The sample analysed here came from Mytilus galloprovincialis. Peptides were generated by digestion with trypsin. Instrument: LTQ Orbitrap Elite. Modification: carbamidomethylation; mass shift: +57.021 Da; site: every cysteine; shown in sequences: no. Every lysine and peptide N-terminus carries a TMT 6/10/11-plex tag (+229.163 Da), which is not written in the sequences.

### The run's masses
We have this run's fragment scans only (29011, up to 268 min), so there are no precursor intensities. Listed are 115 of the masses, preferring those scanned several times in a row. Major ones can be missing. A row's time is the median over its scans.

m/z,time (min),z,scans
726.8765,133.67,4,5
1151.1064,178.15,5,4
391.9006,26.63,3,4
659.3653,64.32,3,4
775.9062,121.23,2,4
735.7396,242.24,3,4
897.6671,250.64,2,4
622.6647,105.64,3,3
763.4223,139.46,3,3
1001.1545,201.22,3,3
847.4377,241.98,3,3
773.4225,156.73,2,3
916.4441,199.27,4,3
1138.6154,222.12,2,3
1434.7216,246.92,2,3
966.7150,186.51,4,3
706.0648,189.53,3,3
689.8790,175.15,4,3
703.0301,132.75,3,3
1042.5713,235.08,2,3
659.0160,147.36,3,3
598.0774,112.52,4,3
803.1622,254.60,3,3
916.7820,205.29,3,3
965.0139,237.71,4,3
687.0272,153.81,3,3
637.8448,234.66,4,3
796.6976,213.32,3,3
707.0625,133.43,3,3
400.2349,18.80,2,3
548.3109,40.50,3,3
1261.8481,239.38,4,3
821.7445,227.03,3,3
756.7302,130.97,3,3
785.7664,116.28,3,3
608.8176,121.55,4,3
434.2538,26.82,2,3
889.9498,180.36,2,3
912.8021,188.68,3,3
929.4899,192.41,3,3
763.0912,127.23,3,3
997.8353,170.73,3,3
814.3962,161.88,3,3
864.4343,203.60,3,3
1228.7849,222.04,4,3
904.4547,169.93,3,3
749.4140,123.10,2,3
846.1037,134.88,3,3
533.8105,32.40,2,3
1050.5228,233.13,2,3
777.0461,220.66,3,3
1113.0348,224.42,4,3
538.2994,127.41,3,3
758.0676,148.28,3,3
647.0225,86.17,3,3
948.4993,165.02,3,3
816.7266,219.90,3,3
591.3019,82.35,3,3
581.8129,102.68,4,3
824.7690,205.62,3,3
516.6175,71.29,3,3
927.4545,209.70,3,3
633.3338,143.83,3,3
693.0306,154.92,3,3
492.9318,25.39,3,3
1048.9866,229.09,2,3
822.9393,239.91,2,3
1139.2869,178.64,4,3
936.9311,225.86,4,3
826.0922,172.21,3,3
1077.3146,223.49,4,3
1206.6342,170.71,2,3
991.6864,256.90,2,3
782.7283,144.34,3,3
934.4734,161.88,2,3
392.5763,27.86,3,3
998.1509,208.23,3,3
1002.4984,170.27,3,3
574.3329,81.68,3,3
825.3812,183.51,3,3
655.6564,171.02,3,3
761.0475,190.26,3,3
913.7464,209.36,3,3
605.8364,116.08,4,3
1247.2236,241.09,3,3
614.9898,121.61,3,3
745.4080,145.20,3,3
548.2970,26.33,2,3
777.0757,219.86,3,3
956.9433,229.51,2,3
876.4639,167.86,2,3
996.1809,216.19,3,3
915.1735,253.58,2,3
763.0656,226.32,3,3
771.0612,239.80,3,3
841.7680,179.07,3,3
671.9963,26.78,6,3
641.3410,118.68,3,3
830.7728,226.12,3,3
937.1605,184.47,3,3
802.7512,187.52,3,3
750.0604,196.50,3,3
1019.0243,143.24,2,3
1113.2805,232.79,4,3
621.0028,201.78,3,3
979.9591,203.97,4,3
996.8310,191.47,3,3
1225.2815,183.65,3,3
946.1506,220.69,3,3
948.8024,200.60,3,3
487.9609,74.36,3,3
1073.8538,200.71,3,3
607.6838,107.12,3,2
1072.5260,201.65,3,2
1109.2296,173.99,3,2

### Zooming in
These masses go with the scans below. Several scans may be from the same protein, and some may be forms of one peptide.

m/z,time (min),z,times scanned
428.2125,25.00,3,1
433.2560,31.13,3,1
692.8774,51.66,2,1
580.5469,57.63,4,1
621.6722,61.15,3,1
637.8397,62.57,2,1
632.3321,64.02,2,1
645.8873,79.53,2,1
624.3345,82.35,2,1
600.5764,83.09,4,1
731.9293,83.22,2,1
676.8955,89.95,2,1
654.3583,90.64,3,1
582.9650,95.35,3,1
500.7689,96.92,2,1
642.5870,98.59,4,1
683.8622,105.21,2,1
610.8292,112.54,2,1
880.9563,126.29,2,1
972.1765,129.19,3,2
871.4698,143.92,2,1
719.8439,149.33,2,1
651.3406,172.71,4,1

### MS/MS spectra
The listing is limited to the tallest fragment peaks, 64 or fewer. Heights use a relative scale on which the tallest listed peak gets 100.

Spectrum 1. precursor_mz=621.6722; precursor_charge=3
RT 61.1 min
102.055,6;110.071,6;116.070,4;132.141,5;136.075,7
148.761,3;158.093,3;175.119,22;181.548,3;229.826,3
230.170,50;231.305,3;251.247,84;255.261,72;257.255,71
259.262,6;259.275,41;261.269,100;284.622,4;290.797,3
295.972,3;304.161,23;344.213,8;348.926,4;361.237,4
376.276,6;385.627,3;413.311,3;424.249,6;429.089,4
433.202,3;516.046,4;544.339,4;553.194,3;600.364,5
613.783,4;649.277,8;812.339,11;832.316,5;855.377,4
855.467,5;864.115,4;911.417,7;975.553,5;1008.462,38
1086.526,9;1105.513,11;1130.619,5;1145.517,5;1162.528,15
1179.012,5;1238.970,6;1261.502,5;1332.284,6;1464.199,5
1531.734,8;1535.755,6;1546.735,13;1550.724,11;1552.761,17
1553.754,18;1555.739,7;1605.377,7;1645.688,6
Fragment annotation:
102.06  immonium E
136.08  immonium Y
158.09  y1-17
175.12  y1
230.17  tag ion
304.16  y2
344.21  b1
433.20  y3
649.28  y5
812.34  y6
911.42  y7
1008.46  y8
1105.51  y9
1145.52  y10-17
1162.53  y10
Peptide matches:
  NKGPPVYSEEER 99%
Protein: ethanolamine-phosphate cytidylyltransferase (MGAL_10B040346, A0A8B6HPI9)

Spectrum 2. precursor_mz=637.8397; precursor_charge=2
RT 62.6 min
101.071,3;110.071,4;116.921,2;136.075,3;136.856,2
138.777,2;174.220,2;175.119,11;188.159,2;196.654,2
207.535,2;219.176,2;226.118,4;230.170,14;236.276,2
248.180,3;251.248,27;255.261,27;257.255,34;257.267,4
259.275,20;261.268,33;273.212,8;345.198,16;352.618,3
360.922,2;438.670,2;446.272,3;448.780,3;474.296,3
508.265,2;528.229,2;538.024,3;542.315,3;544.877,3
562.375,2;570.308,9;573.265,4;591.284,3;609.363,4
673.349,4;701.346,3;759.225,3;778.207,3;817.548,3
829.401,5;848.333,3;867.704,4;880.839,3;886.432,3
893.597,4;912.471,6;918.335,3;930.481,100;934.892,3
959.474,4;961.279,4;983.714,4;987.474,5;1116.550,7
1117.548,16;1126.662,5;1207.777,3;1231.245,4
Fragment annotation:
101.07  immonium Q
175.12  y1
230.17  tag ion
345.20  b1
446.27  y4
542.32  a3
570.31  b3
673.35  a4
701.35  b4
829.40  b5
886.43  b6
912.47  y8-18
930.48  y8
987.47  b7
Peptide matches:
  DPQMQGTIR 99%
Protein: EF-hand domain-containing protein (MGAL_10B016292, A0A8B6CV37)

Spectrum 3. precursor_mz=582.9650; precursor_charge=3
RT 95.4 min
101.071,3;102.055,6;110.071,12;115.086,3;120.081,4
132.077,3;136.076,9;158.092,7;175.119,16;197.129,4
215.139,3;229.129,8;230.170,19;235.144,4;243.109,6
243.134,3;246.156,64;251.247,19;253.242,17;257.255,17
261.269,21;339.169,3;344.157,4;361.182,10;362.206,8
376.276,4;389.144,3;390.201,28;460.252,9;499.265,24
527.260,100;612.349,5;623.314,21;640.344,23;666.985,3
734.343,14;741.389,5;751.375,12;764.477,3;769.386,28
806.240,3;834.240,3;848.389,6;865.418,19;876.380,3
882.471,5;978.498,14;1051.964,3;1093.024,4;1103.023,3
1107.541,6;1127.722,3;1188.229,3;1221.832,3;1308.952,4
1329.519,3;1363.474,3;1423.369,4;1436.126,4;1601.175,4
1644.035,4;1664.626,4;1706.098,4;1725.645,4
Fragment annotation:
101.07  immonium Q
102.06  immonium E
110.07  immonium H
136.08  immonium Y
158.09  y1-17
175.12  y1
215.14  int(LE-28)
229.13  y2-17
230.17  tag ion
243.11  int(NQ)
243.13  int(LE)
246.16  y2
344.16  y3-17
361.18  y3
362.21  a1
390.20  b1
460.25  y4
499.27  a2
527.26  b2
612.35  a3
623.31  y5
640.34  b3
734.34  y6-17
741.39  a4
751.38  y6
769.39  b4
848.39  y7-17
865.42  y7
882.47  b5
978.50  y8
1107.54  y9
Peptide matches:
  CHLELNQYVDAR 99%
Protein: Outer dynein arm-docking complex subunit 4 (MGAL_10B020476, A0A8B6DN15)

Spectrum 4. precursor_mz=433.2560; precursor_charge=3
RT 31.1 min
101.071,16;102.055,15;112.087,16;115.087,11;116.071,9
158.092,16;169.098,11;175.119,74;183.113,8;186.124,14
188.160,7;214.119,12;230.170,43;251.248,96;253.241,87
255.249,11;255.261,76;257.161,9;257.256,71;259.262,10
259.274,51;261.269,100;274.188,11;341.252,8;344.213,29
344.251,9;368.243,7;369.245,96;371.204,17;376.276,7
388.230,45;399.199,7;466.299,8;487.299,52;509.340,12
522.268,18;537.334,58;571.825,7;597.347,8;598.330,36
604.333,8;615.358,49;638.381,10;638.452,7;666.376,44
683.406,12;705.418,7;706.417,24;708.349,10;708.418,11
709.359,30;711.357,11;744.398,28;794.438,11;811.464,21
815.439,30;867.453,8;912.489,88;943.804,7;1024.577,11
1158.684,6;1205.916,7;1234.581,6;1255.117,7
Fragment annotation:
101.07  immonium Q
102.06  immonium E
112.09  immonium R-17
158.09  y1-17
175.12  y1
230.17  tag ion
257.16  y2-17
274.19  y2
371.20  y3-17
388.23  y3
466.30  b2-17
487.30  y4
537.33  b3-17
598.33  y5-17
615.36  y5
666.38  b4-17
683.41  b4
744.40  y6
794.44  b5-17
811.46  b5
815.44  y7
912.49  y8
1024.58  b7
Peptide matches:
  RPAEQVNVR 99%
Protein: Nebulin (MGAL_10B004626, A0A8B6GWS1)

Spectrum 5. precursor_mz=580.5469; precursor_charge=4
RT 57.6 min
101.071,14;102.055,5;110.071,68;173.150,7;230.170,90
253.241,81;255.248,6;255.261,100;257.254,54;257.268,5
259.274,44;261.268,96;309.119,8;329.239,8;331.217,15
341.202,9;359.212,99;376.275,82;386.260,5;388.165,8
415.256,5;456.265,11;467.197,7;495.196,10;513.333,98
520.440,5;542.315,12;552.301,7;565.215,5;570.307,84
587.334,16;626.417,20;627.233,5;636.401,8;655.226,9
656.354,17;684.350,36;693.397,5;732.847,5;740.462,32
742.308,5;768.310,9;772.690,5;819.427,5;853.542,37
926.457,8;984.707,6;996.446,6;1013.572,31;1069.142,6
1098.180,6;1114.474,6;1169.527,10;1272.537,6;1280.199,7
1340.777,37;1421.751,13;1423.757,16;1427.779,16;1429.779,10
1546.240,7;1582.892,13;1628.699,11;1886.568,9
Fragment annotation:
101.07  immonium Q
102.06  immonium E
110.07  immonium H
230.17  tag ion
331.22  a1
359.21  b1
376.28  y1
388.17  int(CIN)
456.27  b2
513.33  y2
542.32  a3
552.30  b3-18
570.31  b3
626.42  y3
656.35  a4
684.35  b4
740.46  y4
853.54  y5
926.46  b7
1013.57  y6
1169.53  b9
Peptide matches:
  EPNNQGGNEHCINIHK 99%
Protein: C-type lectin domain-containing protein (MGAL_10B027282, A0A8B6EW47)

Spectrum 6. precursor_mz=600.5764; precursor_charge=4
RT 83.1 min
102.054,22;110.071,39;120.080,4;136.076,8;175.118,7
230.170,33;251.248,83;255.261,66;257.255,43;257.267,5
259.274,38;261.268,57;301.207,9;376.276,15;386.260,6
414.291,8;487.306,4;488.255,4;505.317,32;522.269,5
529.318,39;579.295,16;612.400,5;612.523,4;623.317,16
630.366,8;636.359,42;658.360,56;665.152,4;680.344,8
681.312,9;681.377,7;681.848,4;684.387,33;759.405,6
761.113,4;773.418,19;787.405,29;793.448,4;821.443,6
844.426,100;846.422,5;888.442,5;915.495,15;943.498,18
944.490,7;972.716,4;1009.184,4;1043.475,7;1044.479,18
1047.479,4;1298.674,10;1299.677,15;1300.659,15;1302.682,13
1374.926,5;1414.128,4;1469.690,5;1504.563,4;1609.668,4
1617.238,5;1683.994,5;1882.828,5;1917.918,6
Fragment annotation:
102.05  immonium E
110.07  immonium H
230.17  tag ion
301.21  b1
376.28  y1
414.29  b2
487.31  y2-18
505.32  y2
529.32  b3
630.37  a4
636.36  y3
658.36  b4
684.39  int(PKND)
759.41  a5
773.42  y4
787.41  b5
821.44  int(PKNDH)
844.43  b6
888.44  y5
915.50  a7
943.50  b7
Peptide matches:
  ALDEEGVPKNDHMEK 99%
Protein: NADPH-dependent FMN reductase-like domain-containing protein (MGAL_10B064152, A0A8B6DJF1)

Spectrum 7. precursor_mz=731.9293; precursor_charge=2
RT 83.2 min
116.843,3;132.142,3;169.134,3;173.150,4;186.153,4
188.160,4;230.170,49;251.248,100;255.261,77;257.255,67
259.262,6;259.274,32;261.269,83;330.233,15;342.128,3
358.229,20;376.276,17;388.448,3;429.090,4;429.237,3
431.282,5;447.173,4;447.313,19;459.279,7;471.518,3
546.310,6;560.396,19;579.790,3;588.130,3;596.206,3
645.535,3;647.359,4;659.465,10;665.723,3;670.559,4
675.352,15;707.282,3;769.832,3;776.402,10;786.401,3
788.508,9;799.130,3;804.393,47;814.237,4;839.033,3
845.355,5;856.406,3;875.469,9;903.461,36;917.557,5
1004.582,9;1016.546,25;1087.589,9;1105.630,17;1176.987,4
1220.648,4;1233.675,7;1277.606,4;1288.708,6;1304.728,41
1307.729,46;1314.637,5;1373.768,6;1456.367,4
Fragment annotation:
230.17  tag ion
330.23  y4^2+
358.23  b1
376.28  y1
431.28  a2
447.17  int(TSEE)
447.31  y2
459.28  b2
546.31  b3
560.40  y3
647.36  a4
659.47  y4
675.35  b4
776.40  a5
788.51  y5
804.39  b5
875.47  a6
903.46  b6
917.56  y6
1004.58  y7
1016.55  b7
1087.59  b8
1105.63  y8
Peptide matches:
  QTSEEVLAK 99%
Protein: Mitochondrial carrier (MGAL_10B090747, A0A8B6CZS1)

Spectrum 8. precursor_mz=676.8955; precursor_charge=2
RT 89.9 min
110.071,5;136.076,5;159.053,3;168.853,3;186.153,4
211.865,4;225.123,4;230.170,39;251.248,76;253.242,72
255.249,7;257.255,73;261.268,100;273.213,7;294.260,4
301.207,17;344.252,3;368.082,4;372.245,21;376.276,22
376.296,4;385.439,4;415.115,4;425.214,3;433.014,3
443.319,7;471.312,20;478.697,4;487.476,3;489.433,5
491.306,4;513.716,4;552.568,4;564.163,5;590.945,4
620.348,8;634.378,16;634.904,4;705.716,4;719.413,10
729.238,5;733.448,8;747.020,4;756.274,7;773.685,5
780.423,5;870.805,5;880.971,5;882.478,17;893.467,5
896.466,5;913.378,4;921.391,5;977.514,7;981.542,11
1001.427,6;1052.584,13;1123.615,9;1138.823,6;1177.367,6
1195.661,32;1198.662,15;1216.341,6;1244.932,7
Fragment annotation:
136.08  immonium Y
230.17  tag ion
273.21  a1
301.21  b1
344.25  a2
372.25  b2
376.28  y1
443.32  a3
471.31  b3
491.31  y2
620.35  y3
634.38  b4
719.41  y4
733.45  b5
882.48  y5
977.51  b7
981.54  y6
1052.58  y7
Peptide matches:
  AAVYVEDK 99%
Protein: Neurabin (MGAL_10B001781, A0A8B6DH68)

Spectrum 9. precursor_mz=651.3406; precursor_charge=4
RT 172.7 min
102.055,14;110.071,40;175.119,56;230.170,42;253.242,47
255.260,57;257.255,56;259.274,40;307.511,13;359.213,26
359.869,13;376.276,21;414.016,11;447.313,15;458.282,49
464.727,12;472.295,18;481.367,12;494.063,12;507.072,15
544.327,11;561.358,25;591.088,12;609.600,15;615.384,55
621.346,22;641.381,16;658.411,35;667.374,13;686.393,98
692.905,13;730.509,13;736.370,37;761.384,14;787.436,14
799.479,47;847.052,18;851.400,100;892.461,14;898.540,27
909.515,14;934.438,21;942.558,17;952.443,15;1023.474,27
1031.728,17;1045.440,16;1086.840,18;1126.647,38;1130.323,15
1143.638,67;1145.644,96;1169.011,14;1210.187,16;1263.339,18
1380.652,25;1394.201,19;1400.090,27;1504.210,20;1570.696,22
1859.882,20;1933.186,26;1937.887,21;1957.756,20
Fragment annotation:
102.06  immonium E
110.07  immonium H
230.17  tag ion
376.28  y1
447.31  y2
458.28  b2
544.33  y3-17
561.36  y3
621.35  b3
641.38  y4-17
658.41  y4
736.37  b4
851.40  b5
934.44  b6-18
952.44  b6
1023.47  b7
Peptide matches:
  LDYDDTANELLHDVTPNAK 99%
Protein: Suppressor of tumorigenicity protein 13 (MGAL_10B089954, A0A8B6DGK3)

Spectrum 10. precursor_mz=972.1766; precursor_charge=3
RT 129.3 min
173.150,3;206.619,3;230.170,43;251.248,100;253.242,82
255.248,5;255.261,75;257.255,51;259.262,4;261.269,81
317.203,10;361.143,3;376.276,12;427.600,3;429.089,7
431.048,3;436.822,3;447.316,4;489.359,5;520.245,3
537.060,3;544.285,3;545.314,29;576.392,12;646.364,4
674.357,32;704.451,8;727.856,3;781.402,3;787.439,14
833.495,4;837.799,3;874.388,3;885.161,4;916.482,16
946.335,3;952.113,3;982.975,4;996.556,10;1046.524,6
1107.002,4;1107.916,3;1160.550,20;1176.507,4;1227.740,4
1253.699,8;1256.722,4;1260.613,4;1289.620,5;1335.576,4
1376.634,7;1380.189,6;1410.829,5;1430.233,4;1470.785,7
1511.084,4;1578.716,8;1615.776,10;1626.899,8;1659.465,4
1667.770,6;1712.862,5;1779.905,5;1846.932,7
Fragment annotation:
230.17  tag ion
317.20  b1
376.28  y1
489.36  y2
545.31  b3
576.39  y3
646.36  a4
674.36  b4
704.45  y4
787.44  b5
833.50  y5
916.48  b6
996.56  y6
1160.55  b8
1410.83  y8
1626.90  y10
Peptide matches:
  SLDEIEEDQSEGKYEQSLK 99%
Protein: Outer dynein arm-docking complex subunit 4 (MGAL_10B020476, A0A8B6DN15)

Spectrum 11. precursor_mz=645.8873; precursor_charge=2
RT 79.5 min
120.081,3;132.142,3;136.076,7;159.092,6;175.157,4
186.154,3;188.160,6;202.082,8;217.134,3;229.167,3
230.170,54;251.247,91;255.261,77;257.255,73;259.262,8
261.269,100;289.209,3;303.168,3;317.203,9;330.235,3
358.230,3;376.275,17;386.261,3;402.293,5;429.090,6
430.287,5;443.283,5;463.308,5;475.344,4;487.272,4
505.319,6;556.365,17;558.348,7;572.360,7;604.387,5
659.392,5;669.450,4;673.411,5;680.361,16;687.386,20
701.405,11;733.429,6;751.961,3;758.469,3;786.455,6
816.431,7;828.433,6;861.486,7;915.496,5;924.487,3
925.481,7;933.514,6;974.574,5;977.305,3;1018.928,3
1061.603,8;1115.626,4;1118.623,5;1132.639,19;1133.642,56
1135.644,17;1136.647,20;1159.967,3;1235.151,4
Fragment annotation:
230.17  tag ion
289.21  a1
317.20  b1
376.28  y1
402.29  a2
430.29  b2
505.32  y2
558.35  b3
604.39  y3
659.39  a4
687.39  b4
733.43  y4
786.46  b5
861.49  y5
915.50  b6
974.57  y6
Peptide matches:
  SIQEVEK 90%
Protein: Exosome RNA helicase MTR4 (MGAL_10B002347, A0A8B6GN42)

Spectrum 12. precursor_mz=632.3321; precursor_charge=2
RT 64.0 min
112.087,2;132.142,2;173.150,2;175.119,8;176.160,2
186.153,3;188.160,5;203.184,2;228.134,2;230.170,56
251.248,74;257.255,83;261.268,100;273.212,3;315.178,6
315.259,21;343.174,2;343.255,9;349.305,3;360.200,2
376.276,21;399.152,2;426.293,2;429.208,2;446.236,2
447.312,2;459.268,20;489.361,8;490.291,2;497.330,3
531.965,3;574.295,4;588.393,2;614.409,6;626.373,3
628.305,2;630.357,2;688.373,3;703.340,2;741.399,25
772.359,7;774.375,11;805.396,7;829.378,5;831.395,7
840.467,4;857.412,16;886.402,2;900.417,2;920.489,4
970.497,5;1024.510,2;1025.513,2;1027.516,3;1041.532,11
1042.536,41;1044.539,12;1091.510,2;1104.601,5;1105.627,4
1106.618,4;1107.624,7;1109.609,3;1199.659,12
Fragment annotation:
112.09  immonium R-17
175.12  y1
230.17  tag ion
315.26  a1
343.17  y3-17
343.26  b1
360.20  y3
426.29  b2-64
459.27  y4
490.29  b2
497.33  b3-64
574.30  y5
626.37  b4-64
703.34  y6
741.40  b5-64
774.38  y7
805.40  b5
840.47  b6-64
857.41  y8-64
Peptide matches:
  LM[+15.9949]AEDVQGR 90%
Protein: Small ribosomal subunit protein eS1 (MGAL_10B057105, A0A8B6CX88)

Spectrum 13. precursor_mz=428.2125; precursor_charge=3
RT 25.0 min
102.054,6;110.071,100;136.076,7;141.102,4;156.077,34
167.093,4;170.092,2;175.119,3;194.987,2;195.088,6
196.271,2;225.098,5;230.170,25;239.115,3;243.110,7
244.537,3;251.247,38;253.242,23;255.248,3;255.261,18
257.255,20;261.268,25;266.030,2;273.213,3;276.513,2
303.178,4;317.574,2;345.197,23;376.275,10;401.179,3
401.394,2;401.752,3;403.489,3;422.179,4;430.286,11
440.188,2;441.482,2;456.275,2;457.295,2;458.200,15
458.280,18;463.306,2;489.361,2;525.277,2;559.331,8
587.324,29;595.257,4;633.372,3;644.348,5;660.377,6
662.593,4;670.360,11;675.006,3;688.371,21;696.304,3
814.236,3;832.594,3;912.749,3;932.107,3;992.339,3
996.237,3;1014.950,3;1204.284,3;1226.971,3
Fragment annotation:
102.05  immonium E
110.07  immonium H
156.08  y1
167.09  int(HG-28)
195.09  int(HG)
225.10  y2-18
230.17  tag ion
239.12  int(TH)
243.11  y2
345.20  b1
401.18  y4
430.29  a2
440.19  y5-18
458.20  y5
458.28  b2
559.33  a3
587.32  b3
595.26  y6
660.38  a4
670.36  b4-18
688.37  b4
696.30  y7
Peptide matches:
  DIETHGGTSH 99%
Protein: Plastin-3 (MGAL_10B016256, A0A8B6C763)

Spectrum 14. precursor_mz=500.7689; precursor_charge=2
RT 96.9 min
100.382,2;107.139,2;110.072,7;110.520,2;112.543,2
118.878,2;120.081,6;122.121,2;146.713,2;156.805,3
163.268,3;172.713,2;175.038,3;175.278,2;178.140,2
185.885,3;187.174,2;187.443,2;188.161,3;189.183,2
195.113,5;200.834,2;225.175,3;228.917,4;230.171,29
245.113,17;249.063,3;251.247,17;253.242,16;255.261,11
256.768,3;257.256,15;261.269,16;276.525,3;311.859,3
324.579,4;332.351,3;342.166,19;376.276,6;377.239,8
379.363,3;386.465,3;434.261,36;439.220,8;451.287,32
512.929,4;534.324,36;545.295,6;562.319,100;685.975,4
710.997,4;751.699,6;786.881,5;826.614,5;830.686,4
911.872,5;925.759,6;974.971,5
Fragment annotation:
120.08  immonium F
195.11  int(PP)
230.17  tag ion
245.11  y2
342.17  y3
377.24  b1
434.26  b2
439.22  y4
534.32  a3
545.30  b3-17
562.32  b3
Peptide matches:
  FGQPPPE 90%
Protein: Suppressor of tumorigenicity protein 13 (MGAL_10B089954, A0A8B6DGK3)

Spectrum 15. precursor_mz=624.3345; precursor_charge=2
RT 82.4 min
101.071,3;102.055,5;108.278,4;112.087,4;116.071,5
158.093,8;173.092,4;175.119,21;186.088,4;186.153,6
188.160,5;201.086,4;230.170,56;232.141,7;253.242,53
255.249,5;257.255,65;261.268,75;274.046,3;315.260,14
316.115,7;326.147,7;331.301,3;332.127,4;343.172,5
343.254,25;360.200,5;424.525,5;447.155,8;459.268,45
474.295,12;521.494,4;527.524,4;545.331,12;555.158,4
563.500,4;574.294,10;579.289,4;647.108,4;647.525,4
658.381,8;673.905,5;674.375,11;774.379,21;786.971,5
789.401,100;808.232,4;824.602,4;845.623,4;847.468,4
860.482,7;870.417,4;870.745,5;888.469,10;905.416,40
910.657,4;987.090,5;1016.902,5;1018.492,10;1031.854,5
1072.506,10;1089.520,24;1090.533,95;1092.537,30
Against scan 12, the neutral mass is about 16.00 Da lighter. Recurring here: scan 12's b1, y1, y3, y4, y5 and y7. Moved by the same mass: that scan's b2 to 474.30, b5 to 789.40.
Fragment annotation:
101.07  immonium Q
102.06  immonium E
112.09  immonium R-17
158.09  y1-17
175.12  y1
230.17  tag ion
232.14  y2
315.26  a1
316.12  int(AED)
332.13  int(MAE)
343.17  y3-17
343.25  b1
360.20  y3
447.16  int(MAED)
459.27  y4
474.30  b2
545.33  b3
574.29  y5
674.38  b4
774.38  y7
789.40  b5
888.47  b6
905.42  y8
Peptide matches:
  LMAEDVQGR 99%
Protein: Small ribosomal subunit protein eS1 (MGAL_10B057105, A0A8B6CX88)

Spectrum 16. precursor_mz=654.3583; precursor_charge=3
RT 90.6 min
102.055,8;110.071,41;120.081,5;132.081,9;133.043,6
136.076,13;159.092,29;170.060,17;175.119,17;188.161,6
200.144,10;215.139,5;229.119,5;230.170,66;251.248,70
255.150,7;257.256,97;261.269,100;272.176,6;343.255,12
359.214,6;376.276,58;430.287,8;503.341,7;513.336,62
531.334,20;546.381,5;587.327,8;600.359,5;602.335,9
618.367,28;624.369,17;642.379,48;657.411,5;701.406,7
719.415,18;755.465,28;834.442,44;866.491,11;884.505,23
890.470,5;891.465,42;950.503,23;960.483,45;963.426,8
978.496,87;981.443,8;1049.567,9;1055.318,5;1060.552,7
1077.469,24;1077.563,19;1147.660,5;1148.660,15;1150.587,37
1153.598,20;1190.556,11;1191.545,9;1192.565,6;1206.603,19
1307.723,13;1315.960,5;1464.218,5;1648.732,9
Fragment annotation:
102.06  immonium E
110.07  immonium H
229.12  int(VE)
230.17  tag ion
343.26  b1
376.28  y1
430.29  b2
503.34  a3
513.34  y2
531.33  b3
600.36  b4-18
618.37  b4
624.37  y3-18
642.38  y3
701.41  b5-18
719.42  b5
755.47  y4
834.44  b6
866.49  y5-18
884.51  y5
891.47  b7
950.50  a8
960.48  b8-18
978.50  b8
1049.57  a9
1077.56  b9
1206.60  b10
Peptide matches:
  LSTSTDGSVEIEHK 99%
Protein: Receptor-interacting serine/threonine-protein kinase 1 (MGAL_10B040088, A0A8B6D6Q9)

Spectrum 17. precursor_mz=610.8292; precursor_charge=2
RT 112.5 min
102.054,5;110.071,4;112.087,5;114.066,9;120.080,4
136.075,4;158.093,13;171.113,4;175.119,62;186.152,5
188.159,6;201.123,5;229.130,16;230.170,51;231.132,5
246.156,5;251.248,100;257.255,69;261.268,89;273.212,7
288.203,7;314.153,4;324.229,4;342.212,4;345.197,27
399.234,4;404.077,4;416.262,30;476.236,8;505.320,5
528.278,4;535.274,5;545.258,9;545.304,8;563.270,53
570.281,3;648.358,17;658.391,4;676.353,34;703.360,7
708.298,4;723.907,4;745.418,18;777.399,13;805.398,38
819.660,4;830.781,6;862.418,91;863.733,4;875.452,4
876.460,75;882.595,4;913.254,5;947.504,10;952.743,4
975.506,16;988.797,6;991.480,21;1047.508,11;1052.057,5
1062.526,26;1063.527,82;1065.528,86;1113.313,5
Fragment annotation:
102.05  immonium E
112.09  immonium R-17
158.09  y1-17
171.11  int(GL)
175.12  y1
201.12  int(SI)
229.13  y2-17
230.17  tag ion
246.16  y2
342.21  y3-17
345.20  b1
399.23  y4-17
416.26  y4
476.24  b2
528.28  y5-17
535.27  a3
545.26  b3-18
545.30  y5
563.27  b3
648.36  a4
658.39  y6
676.35  b4
745.42  y7
777.40  a5
805.40  b5
862.42  b6
876.46  y8
947.50  a7
975.51  b7
Peptide matches:
  DMSIEGLAR 99%
Protein: Trifunctional enzyme subunit alpha, mitochondrial (MGAL_10B033388, A0A8B6CMG1)

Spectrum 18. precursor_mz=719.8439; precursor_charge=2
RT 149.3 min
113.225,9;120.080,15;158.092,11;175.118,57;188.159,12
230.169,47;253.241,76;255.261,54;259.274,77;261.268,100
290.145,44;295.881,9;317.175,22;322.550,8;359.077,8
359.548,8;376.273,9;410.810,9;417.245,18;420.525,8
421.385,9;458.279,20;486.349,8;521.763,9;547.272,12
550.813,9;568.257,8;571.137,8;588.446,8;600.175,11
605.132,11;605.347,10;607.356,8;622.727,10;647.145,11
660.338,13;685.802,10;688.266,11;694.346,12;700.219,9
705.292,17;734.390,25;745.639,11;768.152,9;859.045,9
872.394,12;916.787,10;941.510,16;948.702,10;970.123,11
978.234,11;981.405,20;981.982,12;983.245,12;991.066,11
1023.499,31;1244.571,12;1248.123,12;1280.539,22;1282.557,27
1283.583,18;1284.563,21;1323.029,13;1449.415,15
Fragment annotation:
120.08  immonium F
158.09  y1-17
175.12  y1
230.17  tag ion
290.15  y2
458.28  b2
605.35  b3
688.27  y5-17
705.29  y5
734.39  b4
981.41  y7
Peptide matches:
  LDFEWNDDR 70%
Protein: C-type lectin domain-containing protein (MGAL_10B027282, A0A8B6EW47), if the peptide is right

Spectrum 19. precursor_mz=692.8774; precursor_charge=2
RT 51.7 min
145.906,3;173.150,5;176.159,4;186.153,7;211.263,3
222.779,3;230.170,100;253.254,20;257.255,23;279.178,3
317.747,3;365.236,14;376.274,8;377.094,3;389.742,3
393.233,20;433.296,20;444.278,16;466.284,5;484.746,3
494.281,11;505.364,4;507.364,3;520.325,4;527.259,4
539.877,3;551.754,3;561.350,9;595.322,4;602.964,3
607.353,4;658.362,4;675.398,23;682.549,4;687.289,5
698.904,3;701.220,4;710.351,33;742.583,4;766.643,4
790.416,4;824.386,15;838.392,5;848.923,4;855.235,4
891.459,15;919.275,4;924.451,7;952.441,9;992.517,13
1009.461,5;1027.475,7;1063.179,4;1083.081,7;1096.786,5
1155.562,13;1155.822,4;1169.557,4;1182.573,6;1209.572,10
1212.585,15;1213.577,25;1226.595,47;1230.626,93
Fragment annotation:
230.17  tag ion
365.24  a1
376.27  y1
393.23  b1
494.28  a2
561.35  y3
595.32  a3
658.36  y4-17
675.40  y4
710.35  b4
824.39  b5
992.52  y7
1009.46  b7
Peptide matches:
  YETSNGQK 75%
Protein: Ig-like domain-containing protein (MGAL_10B051993, A0A8B6H2W4), if the peptide is right

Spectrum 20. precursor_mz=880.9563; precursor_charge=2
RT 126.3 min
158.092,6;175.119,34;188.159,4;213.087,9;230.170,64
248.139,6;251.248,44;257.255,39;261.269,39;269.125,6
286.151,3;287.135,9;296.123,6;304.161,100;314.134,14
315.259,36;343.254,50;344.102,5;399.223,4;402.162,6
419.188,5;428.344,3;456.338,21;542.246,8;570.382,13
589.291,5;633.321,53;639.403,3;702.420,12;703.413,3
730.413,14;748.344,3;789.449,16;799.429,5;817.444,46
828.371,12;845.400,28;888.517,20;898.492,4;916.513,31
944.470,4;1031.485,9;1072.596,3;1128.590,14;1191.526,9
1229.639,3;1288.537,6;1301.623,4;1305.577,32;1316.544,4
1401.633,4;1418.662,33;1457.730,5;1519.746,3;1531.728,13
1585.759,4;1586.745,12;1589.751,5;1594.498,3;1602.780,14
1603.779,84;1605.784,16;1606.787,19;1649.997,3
Fragment annotation:
158.09  y1-17
175.12  y1
213.09  int(PD)
230.17  tag ion
286.15  y2-18
287.14  y2-17
296.12  int(PDT-18)
304.16  y2
314.13  int(PDT)
315.26  a1
343.25  b1
402.16  y3-17
419.19  y3
428.34  a2
456.34  b2
542.25  int(PDTID)
570.38  b3
633.32  y5
702.42  a4
730.41  b4
748.34  y6
789.45  a5
799.43  b5-18
817.44  b5
828.37  y7-17
845.40  y7
888.52  a6
916.51  b6
944.47  y8
1128.59  b8
1191.53  y10
1229.64  b9
1288.54  y11-17
1305.58  y11
1401.63  y12-17
1418.66  y12
Peptide matches:
  LINCSVPDTIDER 99%
Protein: Plastin-3 (MGAL_10B016256, A0A8B6C763)

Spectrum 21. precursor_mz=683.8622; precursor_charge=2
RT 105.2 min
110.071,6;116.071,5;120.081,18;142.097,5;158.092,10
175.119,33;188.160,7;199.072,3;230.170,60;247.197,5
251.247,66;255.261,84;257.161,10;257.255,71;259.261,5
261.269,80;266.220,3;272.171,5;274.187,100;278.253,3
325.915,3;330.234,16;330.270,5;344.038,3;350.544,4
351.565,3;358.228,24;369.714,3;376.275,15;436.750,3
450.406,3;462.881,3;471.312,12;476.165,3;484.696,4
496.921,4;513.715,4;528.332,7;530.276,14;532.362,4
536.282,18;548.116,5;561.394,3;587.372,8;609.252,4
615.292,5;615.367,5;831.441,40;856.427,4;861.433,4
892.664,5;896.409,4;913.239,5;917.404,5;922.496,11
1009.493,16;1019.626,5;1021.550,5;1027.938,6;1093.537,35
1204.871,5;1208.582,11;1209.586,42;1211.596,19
Fragment annotation:
120.08  immonium F
158.09  y1-17
175.12  y1
230.17  tag ion
257.16  y2-17
274.19  y2
330.23  a1
358.23  b1
471.31  b2
528.33  b3
536.28  y4
587.37  a4
615.37  b4
831.44  b6
896.41  y8
1009.49  y9
1093.54  b8
Peptide matches:
  QLGSTDFDVR 99%
Protein: Vitellogenin domain-containing protein (MGAL_10B068583, A0A8B6DJL7)

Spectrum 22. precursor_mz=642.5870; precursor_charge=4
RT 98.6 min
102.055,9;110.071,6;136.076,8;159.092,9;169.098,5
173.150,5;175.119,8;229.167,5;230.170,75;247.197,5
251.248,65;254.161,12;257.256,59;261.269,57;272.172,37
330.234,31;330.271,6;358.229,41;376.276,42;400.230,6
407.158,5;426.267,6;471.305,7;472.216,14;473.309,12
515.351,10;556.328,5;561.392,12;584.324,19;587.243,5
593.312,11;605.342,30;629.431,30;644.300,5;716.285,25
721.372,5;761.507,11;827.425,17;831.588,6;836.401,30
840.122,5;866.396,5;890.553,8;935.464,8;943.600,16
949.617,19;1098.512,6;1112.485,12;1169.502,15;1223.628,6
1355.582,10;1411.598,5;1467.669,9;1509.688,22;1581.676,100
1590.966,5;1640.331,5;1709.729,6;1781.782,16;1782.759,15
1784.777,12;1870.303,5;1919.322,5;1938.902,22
Fragment annotation:
102.06  immonium E
159.09  immonium W
230.17  tag ion
330.23  a1
358.23  b1
376.28  y1
472.22  int(EDRA)
515.35  y2-17
556.33  a3
584.32  b3
629.43  y3
721.37  y10-18^2+
827.43  b5
1223.63  b9
1938.90  b15
Peptide matches:
  QPEWGPALDEDRAEDPRK 90%
Protein: Transporter (MGAL_10B035031, A0A8B6HP71)

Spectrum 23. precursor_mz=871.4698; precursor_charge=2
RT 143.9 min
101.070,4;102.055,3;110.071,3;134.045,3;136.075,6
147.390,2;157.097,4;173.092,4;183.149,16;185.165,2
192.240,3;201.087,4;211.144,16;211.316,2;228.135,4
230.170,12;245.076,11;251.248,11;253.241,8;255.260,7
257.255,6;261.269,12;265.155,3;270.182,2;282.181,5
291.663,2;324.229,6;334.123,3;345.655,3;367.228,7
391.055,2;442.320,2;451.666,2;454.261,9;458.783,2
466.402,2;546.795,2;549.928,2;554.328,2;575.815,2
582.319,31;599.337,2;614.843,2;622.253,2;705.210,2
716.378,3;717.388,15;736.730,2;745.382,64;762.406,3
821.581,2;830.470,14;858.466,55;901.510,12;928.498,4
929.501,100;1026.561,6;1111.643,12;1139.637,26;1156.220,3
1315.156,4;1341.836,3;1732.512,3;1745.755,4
Fragment annotation:
101.07  immonium Q
102.06  immonium E
110.07  immonium H
134.05  y1
136.08  immonium Y
157.10  int(VG)
173.09  int(AE-28)
183.15  int(PL-28)
201.09  int(AE)
211.14  int(PL)
228.14  int(VGA)
230.17  tag ion
245.08  y2-18
270.18  int(IVG)
282.18  int(LAP)
324.23  int(PLI)
334.12  y3
367.23  b1
454.26  b2
554.33  a3
582.32  b3
716.38  y7
717.39  a4
745.38  b4
830.47  a5
858.47  b5
901.51  a6
929.50  b6
1026.56  b7
1111.64  a8
1139.64  b8
Peptide matches:
  HSQYLAPLIVGAED 99%
Protein: a variant or close relative of Outer dense fiber protein 3 (MGAL_10B080979, A0A8B6DGA0)

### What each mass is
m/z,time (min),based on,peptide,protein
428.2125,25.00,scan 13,DIETHGGTSH,Plastin-3 (A0A8B6C763)
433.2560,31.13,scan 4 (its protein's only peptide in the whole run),RPAEQVNVR,Nebulin (A0A8B6GWS1) (rests on one peptide)
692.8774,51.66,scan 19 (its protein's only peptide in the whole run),YETSNGQK (uncertain),"Ig-like domain-containing protein (A0A8B6H2W4), if the peptide is right (rests on one peptide)"
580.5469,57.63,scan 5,EPNNQGGNEHCINIHK,C-type lectin domain-containing protein (A0A8B6EW47)
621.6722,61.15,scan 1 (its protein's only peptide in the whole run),NKGPPVYSEEER,ethanolamine-phosphate cytidylyltransferase (A0A8B6HPI9) (rests on one peptide)
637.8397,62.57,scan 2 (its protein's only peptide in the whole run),DPQMQGTIR,EF-hand domain-containing protein (A0A8B6CV37) (rests on one peptide)
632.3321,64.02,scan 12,LM[+15.9949]AEDVQGR,Small ribosomal subunit protein eS1 (A0A8B6CX88)
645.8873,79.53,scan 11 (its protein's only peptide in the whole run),SIQEVEK,Exosome RNA helicase MTR4 (A0A8B6GN42) (rests on one peptide)
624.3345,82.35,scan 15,LMAEDVQGR,Small ribosomal subunit protein eS1 (A0A8B6CX88)
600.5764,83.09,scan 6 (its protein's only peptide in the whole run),ALDEEGVPKNDHMEK,NADPH-dependent FMN reductase-like domain-containing protein (A0A8B6DJF1) (rests on one peptide)
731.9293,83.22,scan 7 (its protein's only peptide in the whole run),QTSEEVLAK,Mitochondrial carrier (A0A8B6CZS1) (rests on one peptide)
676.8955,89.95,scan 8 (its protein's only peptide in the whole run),AAVYVEDK,Neurabin (A0A8B6DH68) (rests on one peptide)
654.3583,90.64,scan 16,LSTSTDGSVEIEHK,Receptor-interacting serine/threonine-protein kinase 1 (A0A8B6D6Q9)
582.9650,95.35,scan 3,CHLELNQYVDAR,Outer dynein arm-docking complex subunit 4 (A0A8B6DN15)
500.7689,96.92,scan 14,FGQPPPE,Suppressor of tumorigenicity protein 13 (A0A8B6DGK3)
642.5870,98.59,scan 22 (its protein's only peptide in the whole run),QPEWGPALDEDRAEDPRK,Transporter (A0A8B6HP71) (rests on one peptide)
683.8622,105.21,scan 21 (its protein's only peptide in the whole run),QLGSTDFDVR,Vitellogenin domain-containing protein (A0A8B6DJL7) (rests on one peptide)
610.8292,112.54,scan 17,DMSIEGLAR,"Trifunctional enzyme subunit alpha, mitochondrial (A0A8B6CMG1)"
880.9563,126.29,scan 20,LINCSVPDTIDER,Plastin-3 (A0A8B6C763)
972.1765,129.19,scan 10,SLDEIEEDQSEGKYEQSLK,Outer dynein arm-docking complex subunit 4 (A0A8B6DN15)
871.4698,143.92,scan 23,HSQYLAPLIVGAED,a variant or close relative of Outer dense fiber protein 3 (A0A8B6DGA0)
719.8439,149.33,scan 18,LDFEWNDDR (uncertain),"C-type lectin domain-containing protein (A0A8B6EW47), if the peptide is right"
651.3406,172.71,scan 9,LDYDDTANELLHDVTPNAK,Suppressor of tumorigenicity protein 13 (A0A8B6DGK3)

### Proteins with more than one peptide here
- Scans 3 and 10: 2 peptides of Outer dynein arm-docking complex subunit 4 (MGAL_10B020476, A0A8B6DN15). These scans cover residues 286-304 and 415-426 of its 660 residues.
- Scans 9 and 14: 2 peptides of Suppressor of tumorigenicity protein 13 (MGAL_10B089954, A0A8B6DGK3). These scans cover residues 212-230 and 410-416 of its 416 residues.
- Scans 13 and 20: 2 peptides of Plastin-3 (MGAL_10B016256, A0A8B6C763). These scans cover residues 99-108 and 166-178 of its 623 residues.